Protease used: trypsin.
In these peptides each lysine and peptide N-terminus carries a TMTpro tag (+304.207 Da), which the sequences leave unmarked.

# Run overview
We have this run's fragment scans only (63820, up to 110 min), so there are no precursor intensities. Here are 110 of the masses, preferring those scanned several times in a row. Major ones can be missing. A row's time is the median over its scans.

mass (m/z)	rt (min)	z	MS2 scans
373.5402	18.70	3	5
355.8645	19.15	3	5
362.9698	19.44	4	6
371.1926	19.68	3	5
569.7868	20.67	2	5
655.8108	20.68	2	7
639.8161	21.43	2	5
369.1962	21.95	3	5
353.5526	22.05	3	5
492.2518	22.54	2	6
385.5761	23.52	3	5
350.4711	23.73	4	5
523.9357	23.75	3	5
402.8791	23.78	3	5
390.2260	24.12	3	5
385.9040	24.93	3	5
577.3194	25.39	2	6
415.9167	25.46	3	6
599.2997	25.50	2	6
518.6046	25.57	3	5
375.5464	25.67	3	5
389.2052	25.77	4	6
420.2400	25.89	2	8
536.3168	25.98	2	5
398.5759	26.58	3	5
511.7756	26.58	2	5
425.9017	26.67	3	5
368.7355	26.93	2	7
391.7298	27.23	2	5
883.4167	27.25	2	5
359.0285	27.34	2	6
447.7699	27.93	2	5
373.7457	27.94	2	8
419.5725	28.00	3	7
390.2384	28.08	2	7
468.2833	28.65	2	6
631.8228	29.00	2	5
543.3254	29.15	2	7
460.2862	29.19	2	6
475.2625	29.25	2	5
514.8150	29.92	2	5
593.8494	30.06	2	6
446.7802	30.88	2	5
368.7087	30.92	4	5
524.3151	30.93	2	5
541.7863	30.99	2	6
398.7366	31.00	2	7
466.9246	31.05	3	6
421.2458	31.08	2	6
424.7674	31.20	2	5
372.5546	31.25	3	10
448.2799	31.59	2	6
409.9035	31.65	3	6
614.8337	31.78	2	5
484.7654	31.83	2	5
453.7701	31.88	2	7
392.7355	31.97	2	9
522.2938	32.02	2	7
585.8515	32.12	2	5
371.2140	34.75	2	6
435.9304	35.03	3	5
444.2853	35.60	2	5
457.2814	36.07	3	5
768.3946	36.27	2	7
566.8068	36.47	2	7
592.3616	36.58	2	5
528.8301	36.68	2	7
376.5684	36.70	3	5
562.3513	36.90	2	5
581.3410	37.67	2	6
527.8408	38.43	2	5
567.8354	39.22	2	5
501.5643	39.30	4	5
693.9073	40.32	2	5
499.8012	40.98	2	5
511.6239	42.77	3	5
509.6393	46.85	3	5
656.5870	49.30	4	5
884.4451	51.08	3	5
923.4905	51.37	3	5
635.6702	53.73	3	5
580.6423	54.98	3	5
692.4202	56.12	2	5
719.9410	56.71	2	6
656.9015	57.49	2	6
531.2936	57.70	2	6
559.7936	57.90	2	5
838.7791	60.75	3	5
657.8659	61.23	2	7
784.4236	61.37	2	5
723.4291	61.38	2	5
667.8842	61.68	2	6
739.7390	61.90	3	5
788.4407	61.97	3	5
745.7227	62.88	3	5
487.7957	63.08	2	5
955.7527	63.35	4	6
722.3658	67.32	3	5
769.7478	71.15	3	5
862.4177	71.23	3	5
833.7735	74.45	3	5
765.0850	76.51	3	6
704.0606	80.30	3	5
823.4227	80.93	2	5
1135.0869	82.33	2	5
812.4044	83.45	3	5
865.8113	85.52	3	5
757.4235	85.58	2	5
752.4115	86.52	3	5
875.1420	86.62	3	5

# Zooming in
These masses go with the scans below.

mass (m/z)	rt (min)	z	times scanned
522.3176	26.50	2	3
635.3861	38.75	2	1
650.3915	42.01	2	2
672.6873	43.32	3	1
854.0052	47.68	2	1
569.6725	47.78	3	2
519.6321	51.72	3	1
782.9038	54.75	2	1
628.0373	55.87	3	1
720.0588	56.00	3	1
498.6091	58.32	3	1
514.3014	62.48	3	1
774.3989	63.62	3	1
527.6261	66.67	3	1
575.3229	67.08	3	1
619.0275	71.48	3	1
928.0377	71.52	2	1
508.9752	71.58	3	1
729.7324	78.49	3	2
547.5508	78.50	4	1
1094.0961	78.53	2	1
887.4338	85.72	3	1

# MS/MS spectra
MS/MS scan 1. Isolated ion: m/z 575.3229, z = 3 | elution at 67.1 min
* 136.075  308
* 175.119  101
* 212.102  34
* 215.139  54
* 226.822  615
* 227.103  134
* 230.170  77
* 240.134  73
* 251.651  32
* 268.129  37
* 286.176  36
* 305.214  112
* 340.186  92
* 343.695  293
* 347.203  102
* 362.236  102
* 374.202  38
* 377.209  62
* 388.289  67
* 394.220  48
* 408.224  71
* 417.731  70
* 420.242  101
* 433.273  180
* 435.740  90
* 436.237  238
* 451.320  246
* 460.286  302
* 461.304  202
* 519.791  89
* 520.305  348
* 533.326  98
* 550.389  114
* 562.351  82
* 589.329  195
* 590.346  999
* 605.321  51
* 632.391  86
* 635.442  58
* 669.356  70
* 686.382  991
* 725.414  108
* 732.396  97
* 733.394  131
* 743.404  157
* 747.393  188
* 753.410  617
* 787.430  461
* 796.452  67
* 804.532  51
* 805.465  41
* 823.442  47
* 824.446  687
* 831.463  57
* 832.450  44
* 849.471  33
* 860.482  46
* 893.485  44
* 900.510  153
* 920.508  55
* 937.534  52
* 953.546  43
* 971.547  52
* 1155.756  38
Peaks accounted for: 175.12 = y1 | 347.20 = y3 | 460.29 = y4 | 589.33 = y5 | 686.38 = y6 | 343.70 = y6(2+) | 787.43 = y7 | 394.22 = y7(2+) | 900.51 = y8 | 971.55 = y9 | 362.24 = b1 | 461.30 = b2 | 590.35 = b3 | 753.41 = b4 | 824.45 = b5 | 937.53 = b6 | 669.36 = y6-NH3 | 953.55 = y9-H2O | 562.35 = a3 | 725.41 = a4 | 796.45 = a5 | 215.14 = internal IT | 227.10 = internal PE | 286.18 = internal AIT | 340.19 = internal PEI | 136.08 = Imm-Y | 305.21 = intact tag
First choice: GVEYAITPEIATR (confidence 99%)

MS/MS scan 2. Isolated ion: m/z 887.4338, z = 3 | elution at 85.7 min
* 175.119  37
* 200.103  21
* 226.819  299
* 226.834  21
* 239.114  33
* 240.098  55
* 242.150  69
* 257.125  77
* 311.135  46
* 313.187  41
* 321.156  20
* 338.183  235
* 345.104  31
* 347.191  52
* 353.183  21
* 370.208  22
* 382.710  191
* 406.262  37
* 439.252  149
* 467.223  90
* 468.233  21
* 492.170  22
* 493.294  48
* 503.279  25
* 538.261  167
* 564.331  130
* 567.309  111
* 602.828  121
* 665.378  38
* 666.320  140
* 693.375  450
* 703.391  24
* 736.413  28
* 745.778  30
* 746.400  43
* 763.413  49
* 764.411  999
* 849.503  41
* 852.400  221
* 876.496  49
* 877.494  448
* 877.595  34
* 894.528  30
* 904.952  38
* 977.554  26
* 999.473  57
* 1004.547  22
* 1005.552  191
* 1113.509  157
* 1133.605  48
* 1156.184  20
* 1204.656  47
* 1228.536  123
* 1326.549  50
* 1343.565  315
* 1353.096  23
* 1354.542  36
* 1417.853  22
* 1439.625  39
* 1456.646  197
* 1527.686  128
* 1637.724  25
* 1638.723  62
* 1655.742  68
Peaks accounted for: 175.12 = y1 | 338.18 = y2 | 467.22 = y3 | 538.26 = y4 | 666.32 = y5 | 852.40 = y6 | 999.47 = y7 | 1113.51 = y8 | 1228.54 = y9 | 1343.57 = y10 | 1456.65 = y11 | 1527.69 = y12 | 1655.74 = y13 | 406.26 = b1 | 493.29 = b2 | 564.33 = b3 | 693.38 = b4 | 764.41 = b5 | 877.49 = b6 | 1005.55 = b7 | 1133.61 = b8 | 1204.66 = b9 | 321.16 = y2-NH3 | 1326.55 = y10-NH3 | 1439.63 = y11-NH3 | 1637.72 = y13-H2O | 1638.72 = y13-NH3 | 746.40 = b5-H2O | 665.38 = a4 | 736.41 = a5 | 849.50 = a6 | 977.55 = a7 | 200.10 = internal QA | 242.15 = internal LQ | 257.13 = internal QQ | 313.19 = internal ALQ | 345.10 = internal DDN | 370.21 = internal LQQ | 492.17 = internal DDNF
First choice: TSAEALQQAIDDNFWQAEYR (confidence 99%)

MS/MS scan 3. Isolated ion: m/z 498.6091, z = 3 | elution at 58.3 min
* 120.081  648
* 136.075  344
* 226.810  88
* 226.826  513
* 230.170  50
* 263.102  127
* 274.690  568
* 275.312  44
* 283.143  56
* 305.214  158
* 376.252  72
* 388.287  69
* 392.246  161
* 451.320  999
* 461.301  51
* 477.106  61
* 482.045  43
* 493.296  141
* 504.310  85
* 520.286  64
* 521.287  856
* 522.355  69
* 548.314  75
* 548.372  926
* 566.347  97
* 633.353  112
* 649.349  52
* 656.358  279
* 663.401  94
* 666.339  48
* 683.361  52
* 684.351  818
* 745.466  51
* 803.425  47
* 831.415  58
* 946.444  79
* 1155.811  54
Peaks accounted for: 451.32 = y1 | 548.37 = y2 | 274.69 = y2(2+) | 663.40 = y3 | 392.25 = b1 | 521.29 = b2 | 684.35 = b3 | 831.42 = b4 | 946.44 = b5 | 666.34 = b3-H2O | 493.30 = a2 | 656.36 = a3 | 803.43 = a4 | 263.10 = internal FD | 120.08 = Imm-F | 136.08 = Imm-Y | 305.21 = intact tag
First choice: SEYFDPK (confidence 99%)

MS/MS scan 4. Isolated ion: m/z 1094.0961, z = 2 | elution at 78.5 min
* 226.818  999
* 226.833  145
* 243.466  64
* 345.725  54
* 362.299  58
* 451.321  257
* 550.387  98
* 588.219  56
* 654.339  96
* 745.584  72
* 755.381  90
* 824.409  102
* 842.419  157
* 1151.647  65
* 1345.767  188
Peaks accounted for: 451.32 = y1 | 550.39 = y2 | 1151.65 = y7 | 1345.77 = y9 | 654.34 = b3 | 755.38 = b4 | 842.42 = b5 | 824.41 = b5-H2O
First choice: YADTSPPPEIFDVK (confidence 90%)

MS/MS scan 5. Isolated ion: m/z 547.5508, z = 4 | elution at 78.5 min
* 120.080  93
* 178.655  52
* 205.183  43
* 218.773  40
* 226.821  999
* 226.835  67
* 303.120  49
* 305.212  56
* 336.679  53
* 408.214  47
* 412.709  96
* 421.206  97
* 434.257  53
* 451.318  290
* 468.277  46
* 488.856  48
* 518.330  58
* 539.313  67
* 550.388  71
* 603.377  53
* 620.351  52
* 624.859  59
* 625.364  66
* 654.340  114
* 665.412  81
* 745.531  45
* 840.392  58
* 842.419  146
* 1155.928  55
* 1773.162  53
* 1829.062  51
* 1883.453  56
The same neutral mass as scan 4, at another charge and at about the same time. Shared peaks include that scan's b3, b5, y1 and y2.
Peaks accounted for: 451.32 = y1 | 550.39 = y2 | 665.41 = y3 | 624.86 = y8(2+) | 468.28 = b1 | 539.31 = b2 | 654.34 = b3 | 842.42 = b5 | 421.21 = internal PPPE | 120.08 = Imm-F | 305.21 = intact tag | 625.36 = y8(2+) isotope
First choice: YADTSPPPEIFDVK (confidence 99%)

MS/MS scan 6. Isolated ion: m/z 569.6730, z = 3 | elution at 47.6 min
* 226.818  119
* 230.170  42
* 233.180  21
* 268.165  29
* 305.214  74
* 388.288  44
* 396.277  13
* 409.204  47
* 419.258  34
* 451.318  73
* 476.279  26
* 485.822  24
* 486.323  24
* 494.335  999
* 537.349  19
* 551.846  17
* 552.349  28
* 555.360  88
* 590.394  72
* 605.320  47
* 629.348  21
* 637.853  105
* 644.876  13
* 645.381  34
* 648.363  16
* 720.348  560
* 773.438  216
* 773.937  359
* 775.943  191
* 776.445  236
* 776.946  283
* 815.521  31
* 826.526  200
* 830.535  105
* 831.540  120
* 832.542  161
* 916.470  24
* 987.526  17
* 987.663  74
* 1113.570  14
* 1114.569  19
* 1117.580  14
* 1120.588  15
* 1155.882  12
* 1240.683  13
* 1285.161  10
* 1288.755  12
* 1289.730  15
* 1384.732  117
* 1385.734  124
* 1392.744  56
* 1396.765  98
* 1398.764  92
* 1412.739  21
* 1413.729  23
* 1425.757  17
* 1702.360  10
Peaks accounted for: 451.32 = y1 | 396.28 = y4(2+) | 987.66 = y6 | 494.34 = y6(2+) | 551.85 = y7(2+) | 1288.76 = y9 | 644.88 = y9(2+) | 419.26 = b1 | 476.28 = b2 | 605.32 = b3 | 720.35 = b4 | 916.47 = b6 | 590.39 = y2-NH3 | 485.82 = y6-NH3(2+) | 268.17 = internal PVA | 537.35 = internal PVAIR | 305.21 = intact tag | 486.32 = y6-NH3(2+) isotope
First choice: NGEDPVAIRK (confidence 99%)

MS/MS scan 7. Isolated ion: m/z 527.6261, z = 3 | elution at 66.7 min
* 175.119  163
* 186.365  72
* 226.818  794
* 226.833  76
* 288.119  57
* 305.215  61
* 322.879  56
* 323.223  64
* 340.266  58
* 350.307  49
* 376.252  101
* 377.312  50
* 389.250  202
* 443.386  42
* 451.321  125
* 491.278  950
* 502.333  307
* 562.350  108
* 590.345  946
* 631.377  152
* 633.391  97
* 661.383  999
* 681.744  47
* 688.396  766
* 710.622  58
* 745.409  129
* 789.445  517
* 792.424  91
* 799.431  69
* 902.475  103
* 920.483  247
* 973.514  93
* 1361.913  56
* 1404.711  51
Peaks accounted for: 175.12 = y1 | 389.25 = y3 | 502.33 = y4 | 631.38 = y5 | 688.40 = y6 | 789.45 = y7 | 920.48 = y8 | 376.25 = b1 | 491.28 = b2 | 590.35 = b3 | 661.38 = b4 | 792.42 = b5 | 902.48 = y8-H2O | 973.51 = y9-H2O | 562.35 = a3 | 633.39 = a4 | 288.12 = internal TGE | 305.22 = intact tag
First choice: ADVAMTGEITLR (confidence 99%)

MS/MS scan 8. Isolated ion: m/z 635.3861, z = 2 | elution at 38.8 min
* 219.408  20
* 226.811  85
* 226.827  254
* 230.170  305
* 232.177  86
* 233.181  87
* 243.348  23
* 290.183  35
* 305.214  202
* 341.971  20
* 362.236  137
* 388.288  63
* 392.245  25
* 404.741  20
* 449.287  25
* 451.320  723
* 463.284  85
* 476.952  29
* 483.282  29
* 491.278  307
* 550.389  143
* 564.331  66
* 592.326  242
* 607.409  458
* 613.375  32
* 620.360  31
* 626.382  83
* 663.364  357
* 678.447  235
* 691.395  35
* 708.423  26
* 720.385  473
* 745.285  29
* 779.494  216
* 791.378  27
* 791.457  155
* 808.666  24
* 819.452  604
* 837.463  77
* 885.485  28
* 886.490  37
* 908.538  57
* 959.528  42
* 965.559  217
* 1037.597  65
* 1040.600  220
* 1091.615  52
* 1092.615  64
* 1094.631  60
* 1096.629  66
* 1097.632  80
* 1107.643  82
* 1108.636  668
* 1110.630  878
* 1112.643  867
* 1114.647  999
Peaks accounted for: 451.32 = y1 | 550.39 = y2 | 607.41 = y3 | 678.45 = y4 | 779.49 = y5 | 908.54 = y6 | 362.24 = b1 | 491.28 = b2 | 592.33 = b3 | 663.36 = b4 | 720.39 = b5 | 819.45 = b6 | 463.28 = a2 | 564.33 = a3 | 791.46 = a6 | 626.38 = prec-H2O(2+) | 305.21 = intact tag
First choice: GETAGVK (confidence 99%)

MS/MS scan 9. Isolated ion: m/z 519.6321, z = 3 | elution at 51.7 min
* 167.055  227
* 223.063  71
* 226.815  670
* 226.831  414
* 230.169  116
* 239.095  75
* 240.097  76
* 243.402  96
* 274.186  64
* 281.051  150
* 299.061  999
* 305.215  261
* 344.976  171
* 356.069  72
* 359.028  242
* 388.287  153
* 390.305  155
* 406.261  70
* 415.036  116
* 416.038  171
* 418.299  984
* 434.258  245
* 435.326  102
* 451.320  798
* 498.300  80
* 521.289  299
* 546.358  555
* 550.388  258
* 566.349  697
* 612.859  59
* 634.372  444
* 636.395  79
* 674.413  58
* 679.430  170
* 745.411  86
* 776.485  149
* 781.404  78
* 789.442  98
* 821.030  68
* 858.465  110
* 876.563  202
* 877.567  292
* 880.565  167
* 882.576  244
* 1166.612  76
Peaks accounted for: 451.32 = y1 | 550.39 = y2 | 679.43 = y3 | 776.49 = y4 | 521.29 = b2 | 634.37 = b3 | 781.40 = b4 | 498.30 = prec-CH4SO(3+) | 305.22 = intact tag
First choice: SEIM[Oxidation]PEVK (confidence 99%)

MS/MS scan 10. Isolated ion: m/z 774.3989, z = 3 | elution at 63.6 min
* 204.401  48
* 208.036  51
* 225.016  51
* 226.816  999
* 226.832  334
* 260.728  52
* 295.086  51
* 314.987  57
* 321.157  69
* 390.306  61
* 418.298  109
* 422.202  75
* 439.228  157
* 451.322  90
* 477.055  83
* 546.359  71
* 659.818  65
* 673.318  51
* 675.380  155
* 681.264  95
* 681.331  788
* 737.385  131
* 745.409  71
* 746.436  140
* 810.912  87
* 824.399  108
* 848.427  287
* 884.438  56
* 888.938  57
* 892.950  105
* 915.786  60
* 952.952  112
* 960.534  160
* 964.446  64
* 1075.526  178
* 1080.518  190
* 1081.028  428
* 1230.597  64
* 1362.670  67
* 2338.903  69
Peaks accounted for: 439.23 = y3 | 848.43 = y6 | 681.33 = y10(2+) | 418.30 = b1 | 546.36 = b2 | 746.44 = b4 | 960.53 = b6 | 737.39 = b10(2+) | 810.91 = b11(2+) | 321.16 = y2-NH3 | 422.20 = y3-NH3 | 1230.60 = y9-NH3 | 390.31 = a1
First choice: IQEAVDNRQDFYVTYR (confidence 90%)

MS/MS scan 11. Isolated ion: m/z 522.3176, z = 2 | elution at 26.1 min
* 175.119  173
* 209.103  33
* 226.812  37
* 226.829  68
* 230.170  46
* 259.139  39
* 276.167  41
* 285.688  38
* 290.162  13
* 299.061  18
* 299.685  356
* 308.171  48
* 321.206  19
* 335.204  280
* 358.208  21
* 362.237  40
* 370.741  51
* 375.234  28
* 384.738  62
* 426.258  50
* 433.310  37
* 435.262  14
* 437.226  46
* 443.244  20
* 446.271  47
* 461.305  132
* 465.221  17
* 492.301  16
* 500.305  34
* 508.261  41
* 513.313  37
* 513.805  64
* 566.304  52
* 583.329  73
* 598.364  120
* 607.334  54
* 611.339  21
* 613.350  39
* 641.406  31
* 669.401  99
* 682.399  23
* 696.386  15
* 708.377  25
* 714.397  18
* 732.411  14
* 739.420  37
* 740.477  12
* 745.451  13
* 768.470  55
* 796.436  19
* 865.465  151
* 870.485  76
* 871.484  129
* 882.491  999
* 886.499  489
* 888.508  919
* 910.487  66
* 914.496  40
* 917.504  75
Peaks accounted for: 175.12 = y1 | 276.17 = y2 | 375.23 = y3 | 446.27 = y4 | 583.33 = y5 | 682.40 = y6 | 362.24 = b1 | 461.31 = b2 | 598.36 = b3 | 669.40 = b4 | 335.20 = b4(2+) | 768.47 = b5 | 384.74 = b5(2+) | 435.26 = b6(2+) | 259.14 = y2-NH3 | 358.21 = y3-NH3 | 566.30 = y5-NH3 | 426.26 = b6-H2O(2+) | 433.31 = a2 | 641.41 = a4 | 740.48 = a5 | 513.31 = prec-H2O(2+) | 513.81 = prec-NH3(2+) | 308.17 = internal VHA
First choice: GVHAVTR (confidence 99%)

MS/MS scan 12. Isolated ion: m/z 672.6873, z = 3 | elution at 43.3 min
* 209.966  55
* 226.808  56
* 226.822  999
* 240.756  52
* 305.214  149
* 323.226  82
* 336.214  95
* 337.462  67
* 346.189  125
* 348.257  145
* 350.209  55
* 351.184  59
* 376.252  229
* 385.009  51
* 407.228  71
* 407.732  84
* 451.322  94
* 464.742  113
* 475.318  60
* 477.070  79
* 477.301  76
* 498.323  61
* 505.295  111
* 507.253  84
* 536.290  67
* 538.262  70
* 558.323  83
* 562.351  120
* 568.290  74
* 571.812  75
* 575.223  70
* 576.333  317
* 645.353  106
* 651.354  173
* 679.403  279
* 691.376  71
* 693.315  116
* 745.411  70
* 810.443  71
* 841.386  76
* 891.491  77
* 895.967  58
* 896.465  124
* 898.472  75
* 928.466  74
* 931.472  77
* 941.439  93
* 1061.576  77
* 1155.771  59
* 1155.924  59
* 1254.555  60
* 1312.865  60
Peaks accounted for: 451.32 = y1 | 679.40 = y4 | 810.44 = y5 | 576.33 = b2 | 691.38 = b3 | 346.19 = b3(2+) | 891.49 = b5 | 568.29 = b7(2+) | 1061.58 = y8-CH4SO | 558.32 = b2-H2O | 651.35 = prec-CH4SO(3+) | 305.21 = intact tag
First choice: RDDVTPM[Oxidation]AMGGNK (confidence 98%)

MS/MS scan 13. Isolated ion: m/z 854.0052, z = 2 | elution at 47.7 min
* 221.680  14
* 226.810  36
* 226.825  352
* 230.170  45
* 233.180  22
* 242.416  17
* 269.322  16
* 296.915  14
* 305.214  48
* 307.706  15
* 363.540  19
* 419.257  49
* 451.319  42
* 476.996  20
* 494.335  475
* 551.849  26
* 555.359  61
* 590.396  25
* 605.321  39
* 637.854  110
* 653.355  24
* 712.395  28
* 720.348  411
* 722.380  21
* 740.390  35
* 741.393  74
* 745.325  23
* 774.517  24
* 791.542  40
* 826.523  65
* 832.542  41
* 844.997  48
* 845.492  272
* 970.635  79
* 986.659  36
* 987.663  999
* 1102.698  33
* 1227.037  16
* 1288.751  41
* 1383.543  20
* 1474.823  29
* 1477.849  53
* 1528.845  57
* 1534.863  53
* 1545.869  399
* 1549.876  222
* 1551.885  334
The same neutral mass as scan 6, in a different charge state and at about the same time. Recurring here: that scan's b1, b3, b4, y1, y6, y6(2+), y7(2+) and y9.
Peaks accounted for: 451.32 = y1 | 791.54 = y4 | 987.66 = y6 | 494.34 = y6(2+) | 1102.70 = y7 | 551.85 = y7(2+) | 1288.75 = y9 | 419.26 = b1 | 605.32 = b3 | 720.35 = b4 | 590.40 = y2-NH3 | 774.52 = y4-NH3 | 970.64 = y6-NH3 | 845.00 = prec-H2O(2+) | 845.49 = prec-NH3(2+) | 305.21 = intact tag
First choice: NGEDPVAIRK (confidence 98%)

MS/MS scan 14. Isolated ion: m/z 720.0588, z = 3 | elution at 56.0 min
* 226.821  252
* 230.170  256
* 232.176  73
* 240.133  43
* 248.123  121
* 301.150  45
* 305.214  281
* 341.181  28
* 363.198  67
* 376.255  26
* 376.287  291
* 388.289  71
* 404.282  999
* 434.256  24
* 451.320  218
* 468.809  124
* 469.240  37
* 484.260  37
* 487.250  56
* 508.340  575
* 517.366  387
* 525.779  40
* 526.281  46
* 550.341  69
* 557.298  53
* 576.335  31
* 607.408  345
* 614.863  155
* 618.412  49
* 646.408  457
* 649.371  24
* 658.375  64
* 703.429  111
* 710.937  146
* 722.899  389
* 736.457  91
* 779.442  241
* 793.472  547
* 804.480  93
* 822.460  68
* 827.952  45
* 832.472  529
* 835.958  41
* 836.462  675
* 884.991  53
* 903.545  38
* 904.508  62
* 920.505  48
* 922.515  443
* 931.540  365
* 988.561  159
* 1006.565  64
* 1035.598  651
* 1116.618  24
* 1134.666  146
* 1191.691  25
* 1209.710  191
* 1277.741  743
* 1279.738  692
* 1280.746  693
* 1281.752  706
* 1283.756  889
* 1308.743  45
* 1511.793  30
Peaks accounted for: 248.12 = y2 | 487.25 = y5 | 376.26 = b1 | 468.81 = b3(2+) | 550.34 = b4(2+) | 614.86 = b5(2+) | 658.38 = b6(2+) | 722.90 = b7(2+) | 779.44 = b8(2+) | 836.46 = b9(2+) | 884.99 = b10(2+) | 920.51 = b11(2+) | 301.15 = y3-H2O | 469.24 = y5-H2O | 649.37 = b6-H2O(2+) | 827.95 = b9-NH3(2+) | 305.21 = intact tag
First choice: AQKYESELNPAATQ (confidence 99%)
Probable co-eluting peptide: VIEGEVGK [z=2] - 451.32 = y1 | 508.34 = y2 | 517.37 = b2 | 607.41 = y3 | 646.41 = b3 | 703.43 = b4 | 793.47 = y5 | 832.47 = b5 | 922.52 = y6 | 931.54 = b6 | 988.56 = b7 | 1035.60 = y7

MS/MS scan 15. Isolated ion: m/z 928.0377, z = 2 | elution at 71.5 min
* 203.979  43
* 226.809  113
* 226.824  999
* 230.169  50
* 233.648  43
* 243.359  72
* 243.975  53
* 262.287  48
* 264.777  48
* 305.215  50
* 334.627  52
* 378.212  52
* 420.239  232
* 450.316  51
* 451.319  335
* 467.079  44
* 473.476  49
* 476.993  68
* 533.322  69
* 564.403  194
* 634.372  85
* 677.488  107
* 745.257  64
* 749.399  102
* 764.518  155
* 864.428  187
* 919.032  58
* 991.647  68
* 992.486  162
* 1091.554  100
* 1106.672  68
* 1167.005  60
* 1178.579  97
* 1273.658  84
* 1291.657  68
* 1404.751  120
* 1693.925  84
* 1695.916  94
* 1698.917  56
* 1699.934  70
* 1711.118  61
Peaks accounted for: 451.32 = y1 | 564.40 = y2 | 677.49 = y3 | 764.52 = y4 | 991.65 = y6 | 1106.67 = y7 | 420.24 = b1 | 533.32 = b2 | 634.37 = b3 | 749.40 = b4 | 864.43 = b5 | 992.49 = b6 | 1091.55 = b7 | 1178.58 = b8 | 1291.66 = b9 | 1404.75 = b10 | 1273.66 = b9-H2O | 919.03 = prec-H2O(2+) | 305.22 = intact tag
First choice: DLTDDQVSLIK (confidence 99%)

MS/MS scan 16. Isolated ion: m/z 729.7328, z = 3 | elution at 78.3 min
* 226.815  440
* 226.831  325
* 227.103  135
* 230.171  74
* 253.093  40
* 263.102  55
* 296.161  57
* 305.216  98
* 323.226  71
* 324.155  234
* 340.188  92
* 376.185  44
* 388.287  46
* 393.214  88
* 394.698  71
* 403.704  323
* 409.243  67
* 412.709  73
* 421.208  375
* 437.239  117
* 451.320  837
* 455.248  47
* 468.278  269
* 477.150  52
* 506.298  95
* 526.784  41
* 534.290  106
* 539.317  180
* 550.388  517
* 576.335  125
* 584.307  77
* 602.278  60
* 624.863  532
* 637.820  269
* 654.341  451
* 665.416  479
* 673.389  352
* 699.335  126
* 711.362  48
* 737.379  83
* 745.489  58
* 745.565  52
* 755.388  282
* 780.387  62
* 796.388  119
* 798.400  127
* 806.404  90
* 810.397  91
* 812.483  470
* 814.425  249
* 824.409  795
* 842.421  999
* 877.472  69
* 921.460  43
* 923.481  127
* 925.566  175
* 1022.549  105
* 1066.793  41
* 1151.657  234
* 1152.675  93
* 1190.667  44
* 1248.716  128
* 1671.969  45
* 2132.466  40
The same neutral mass as scan 4, in a different charge state and at about the same time. Shared peaks include scan 4's b3, b4, b5, y1, y2 and y7.
Peaks accounted for: 451.32 = y1 | 550.39 = y2 | 665.42 = y3 | 812.48 = y4 | 925.57 = y5 | 1151.66 = y7 | 576.34 = y7(2+) | 1248.72 = y8 | 624.86 = y8(2+) | 673.39 = y9(2+) | 468.28 = b1 | 539.32 = b2 | 654.34 = b3 | 755.39 = b4 | 842.42 = b5 | 737.38 = b4-H2O | 824.41 = b5-H2O | 921.46 = b6-H2O | 814.43 = a5 | 227.10 = internal PE | 263.10 = internal FD | 324.16 = internal PPE | 340.19 = internal PEI | 376.19 = internal IFD | 421.21 = internal PPPE | 437.24 = internal PPEI | 534.29 = internal PPPEI | 584.31 = internal PPEIF | 602.28 = internal PEIFD | 699.34 = internal PPEIFD | 305.22 = intact tag
First choice: YADTSPPPEIFDVK (confidence 99%)

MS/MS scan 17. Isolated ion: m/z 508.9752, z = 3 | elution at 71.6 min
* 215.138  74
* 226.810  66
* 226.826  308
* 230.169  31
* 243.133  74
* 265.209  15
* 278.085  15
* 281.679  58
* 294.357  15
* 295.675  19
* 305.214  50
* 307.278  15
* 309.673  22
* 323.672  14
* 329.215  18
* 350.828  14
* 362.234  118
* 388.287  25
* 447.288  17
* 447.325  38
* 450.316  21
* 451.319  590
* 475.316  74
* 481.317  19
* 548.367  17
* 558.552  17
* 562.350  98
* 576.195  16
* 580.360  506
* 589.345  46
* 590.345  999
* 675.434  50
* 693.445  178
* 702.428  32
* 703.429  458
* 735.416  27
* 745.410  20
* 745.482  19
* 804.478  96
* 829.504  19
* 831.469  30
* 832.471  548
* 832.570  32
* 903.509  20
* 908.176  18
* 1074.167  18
Peaks accounted for: 451.32 = y1 | 580.36 = y2 | 693.45 = y3 | 362.23 = b1 | 475.32 = b2 | 590.35 = b3 | 703.43 = b4 | 832.47 = b5 | 281.68 = y2-H2O(2+) | 675.43 = y3-H2O | 804.48 = y4-H2O | 447.33 = a2 | 562.35 = a3 | 215.14 = internal LE-CO | 243.13 = internal LE | 305.21 = intact tag
First choice: GIDLELEK (confidence 99%)

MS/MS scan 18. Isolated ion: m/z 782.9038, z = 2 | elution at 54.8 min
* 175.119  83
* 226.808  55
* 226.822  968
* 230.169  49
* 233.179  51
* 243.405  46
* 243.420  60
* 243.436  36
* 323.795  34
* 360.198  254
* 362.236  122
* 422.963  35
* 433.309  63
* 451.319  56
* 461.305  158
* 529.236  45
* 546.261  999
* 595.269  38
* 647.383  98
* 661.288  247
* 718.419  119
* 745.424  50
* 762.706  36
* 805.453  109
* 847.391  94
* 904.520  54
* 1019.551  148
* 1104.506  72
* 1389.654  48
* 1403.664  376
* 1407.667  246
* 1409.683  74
Peaks accounted for: 175.12 = y1 | 360.20 = y3 | 546.26 = y5 | 661.29 = y6 | 847.39 = y8 | 1104.51 = y10 | 362.24 = b1 | 461.31 = b2 | 647.38 = b3 | 718.42 = b4 | 805.45 = b5 | 904.52 = b6 | 1019.55 = b7 | 529.24 = y5-NH3 | 433.31 = a2
First choice: GVWASVN[Deamidated]GEGQR (confidence 99%)

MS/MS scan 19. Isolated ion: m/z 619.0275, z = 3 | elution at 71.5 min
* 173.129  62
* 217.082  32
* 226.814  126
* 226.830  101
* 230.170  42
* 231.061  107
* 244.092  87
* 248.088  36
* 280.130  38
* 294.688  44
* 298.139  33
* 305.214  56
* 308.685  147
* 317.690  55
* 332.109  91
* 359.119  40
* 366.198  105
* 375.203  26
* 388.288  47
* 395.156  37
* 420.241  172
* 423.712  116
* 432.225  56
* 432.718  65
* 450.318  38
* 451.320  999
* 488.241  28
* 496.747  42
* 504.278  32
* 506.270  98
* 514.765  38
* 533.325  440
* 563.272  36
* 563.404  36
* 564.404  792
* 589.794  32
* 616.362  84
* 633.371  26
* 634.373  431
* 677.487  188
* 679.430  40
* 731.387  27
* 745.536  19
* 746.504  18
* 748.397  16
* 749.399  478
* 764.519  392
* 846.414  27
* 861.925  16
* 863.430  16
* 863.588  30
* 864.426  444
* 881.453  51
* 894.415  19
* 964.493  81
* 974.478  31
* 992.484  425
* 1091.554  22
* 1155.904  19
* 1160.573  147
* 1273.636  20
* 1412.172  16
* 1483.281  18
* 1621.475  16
The same neutral mass as scan 15, in a different charge state and at about the same time. Recurring here: that scan's b4, b5, b6, b7, y1, y2, y3 and y4.
Peaks accounted for: 451.32 = y1 | 564.40 = y2 | 677.49 = y3 | 764.52 = y4 | 863.59 = y5 | 420.24 = b1 | 533.33 = b2 | 634.37 = b3 | 749.40 = b4 | 864.43 = b5 | 992.48 = b6 | 1091.55 = b7 | 746.50 = y4-H2O | 616.36 = b3-H2O | 731.39 = b4-H2O | 846.41 = b5-H2O | 974.48 = b6-H2O | 1160.57 = b8-H2O | 964.49 = a6 | 217.08 = internal TD | 231.06 = internal DD | 244.09 = internal DQ | 332.11 = internal TDD | 359.12 = internal DDQ | 305.21 = intact tag
First choice: DLTDDQVSLIK (confidence 99%)

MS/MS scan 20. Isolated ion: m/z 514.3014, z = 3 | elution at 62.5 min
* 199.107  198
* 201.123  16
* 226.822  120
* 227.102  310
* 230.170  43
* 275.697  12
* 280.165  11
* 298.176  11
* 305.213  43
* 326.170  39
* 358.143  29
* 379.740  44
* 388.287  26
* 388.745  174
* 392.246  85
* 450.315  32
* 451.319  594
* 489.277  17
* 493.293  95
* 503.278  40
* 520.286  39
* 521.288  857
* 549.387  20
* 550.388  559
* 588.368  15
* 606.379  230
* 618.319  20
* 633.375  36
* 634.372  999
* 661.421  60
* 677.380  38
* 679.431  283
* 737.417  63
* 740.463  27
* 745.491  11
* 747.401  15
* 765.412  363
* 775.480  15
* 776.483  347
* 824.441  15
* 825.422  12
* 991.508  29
Relative to scan 9, this peptide measures about 15.99 Da lighter. Shared peaks include scan 9's b2, b3, y1, y2, y3 and y4. Moved by the same mass: that scan's b4 to 765.41.
Peaks accounted for: 451.32 = y1 | 550.39 = y2 | 275.70 = y2(2+) | 679.43 = y3 | 776.48 = y4 | 388.75 = y4(2+) | 392.25 = b1 | 521.29 = b2 | 634.37 = b3 | 765.41 = b4 | 991.51 = b6 | 661.42 = y3-H2O | 379.74 = y4-H2O(2+) | 503.28 = b2-H2O | 747.40 = b4-H2O | 493.29 = a2 | 606.38 = a3 | 737.42 = a4 | 199.11 = internal PE-CO | 227.10 = internal PE | 326.17 = internal PEV | 358.14 = internal MPE | 305.21 = intact tag
First choice: SEIMPEVK (confidence 99%)

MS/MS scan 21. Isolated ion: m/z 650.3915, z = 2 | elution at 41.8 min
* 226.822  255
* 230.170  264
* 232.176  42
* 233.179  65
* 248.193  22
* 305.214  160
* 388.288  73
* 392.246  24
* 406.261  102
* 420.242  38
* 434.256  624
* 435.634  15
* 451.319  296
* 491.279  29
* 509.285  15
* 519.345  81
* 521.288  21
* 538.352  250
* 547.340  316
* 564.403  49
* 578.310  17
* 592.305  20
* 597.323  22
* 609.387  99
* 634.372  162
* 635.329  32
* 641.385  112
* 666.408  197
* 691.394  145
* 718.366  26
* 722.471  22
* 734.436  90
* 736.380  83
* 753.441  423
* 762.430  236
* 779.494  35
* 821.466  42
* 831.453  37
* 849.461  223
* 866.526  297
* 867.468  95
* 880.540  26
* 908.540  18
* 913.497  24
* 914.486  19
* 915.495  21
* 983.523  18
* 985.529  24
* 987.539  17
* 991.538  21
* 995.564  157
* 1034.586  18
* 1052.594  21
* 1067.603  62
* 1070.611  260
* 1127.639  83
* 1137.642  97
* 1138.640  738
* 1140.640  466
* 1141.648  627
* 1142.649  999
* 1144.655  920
Peaks accounted for: 451.32 = y1 | 538.35 = y2 | 609.39 = y3 | 666.41 = y4 | 753.44 = y5 | 866.53 = y6 | 434.26 = b1 | 547.34 = b2 | 634.37 = b3 | 691.39 = b4 | 762.43 = b5 | 849.46 = b6 | 831.45 = b6-H2O | 406.26 = a1 | 519.35 = a2 | 734.44 = a5 | 821.47 = a6 | 641.39 = prec-H2O(2+) | 305.21 = intact tag
First choice: EISGASK (confidence 99%)

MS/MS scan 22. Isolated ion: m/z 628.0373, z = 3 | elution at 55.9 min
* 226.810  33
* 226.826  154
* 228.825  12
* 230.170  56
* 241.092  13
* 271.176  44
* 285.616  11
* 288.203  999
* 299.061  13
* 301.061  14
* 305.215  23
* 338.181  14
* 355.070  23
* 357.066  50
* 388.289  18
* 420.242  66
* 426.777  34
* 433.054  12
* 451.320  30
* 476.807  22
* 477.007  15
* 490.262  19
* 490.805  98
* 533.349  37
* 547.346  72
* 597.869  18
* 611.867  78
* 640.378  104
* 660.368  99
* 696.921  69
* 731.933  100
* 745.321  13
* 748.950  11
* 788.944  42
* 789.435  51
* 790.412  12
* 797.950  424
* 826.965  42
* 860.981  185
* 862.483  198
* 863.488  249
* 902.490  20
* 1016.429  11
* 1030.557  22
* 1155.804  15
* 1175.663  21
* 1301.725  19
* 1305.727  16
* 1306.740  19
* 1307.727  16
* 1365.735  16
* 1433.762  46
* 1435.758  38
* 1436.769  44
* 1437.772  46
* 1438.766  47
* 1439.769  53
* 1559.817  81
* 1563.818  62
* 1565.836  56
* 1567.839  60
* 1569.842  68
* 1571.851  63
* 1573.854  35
Peaks accounted for: 288.20 = y2 | 490.26 = y4 | 660.37 = y6 | 902.49 = y8 | 1030.56 = y9 | 731.93 = y10(2+) | 420.24 = b1 | 426.78 = b2(2+) | 490.81 = b3(2+) | 547.35 = b4(2+) | 611.87 = b5(2+) | 640.38 = b6(2+) | 696.92 = b7(2+) | 797.95 = b9(2+) | 271.18 = y2-NH3 | 788.94 = b9-H2O(2+) | 789.44 = b9-NH3(2+) | 305.22 = intact tag
First choice: DKQIEGISDIR (confidence 99%)

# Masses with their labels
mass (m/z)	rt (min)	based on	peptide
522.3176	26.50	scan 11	GVHAVTR
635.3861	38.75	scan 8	GETAGVK
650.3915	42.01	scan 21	EISGASK
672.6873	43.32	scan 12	RDDVTPM[Oxidation]AMGGNK
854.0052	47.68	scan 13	NGEDPVAIRK
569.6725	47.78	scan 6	NGEDPVAIRK
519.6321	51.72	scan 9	SEIM[Oxidation]PEVK
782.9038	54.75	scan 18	GVWASVN[Deamidated]GEGQR
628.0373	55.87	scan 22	DKQIEGISDIR
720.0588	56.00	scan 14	AQKYESELNPAATQ
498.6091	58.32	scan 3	SEYFDPK
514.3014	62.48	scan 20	SEIMPEVK
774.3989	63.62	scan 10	IQEAVDNRQDFYVTYR
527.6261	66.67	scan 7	ADVAMTGEITLR
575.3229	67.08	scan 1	GVEYAITPEIATR
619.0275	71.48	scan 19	DLTDDQVSLIK
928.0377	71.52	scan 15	DLTDDQVSLIK
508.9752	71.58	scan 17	GIDLELEK
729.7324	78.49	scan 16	YADTSPPPEIFDVK
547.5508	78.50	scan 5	YADTSPPPEIFDVK
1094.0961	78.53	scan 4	YADTSPPPEIFDVK
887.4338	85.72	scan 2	TSAEALQQAIDDNFWQAEYR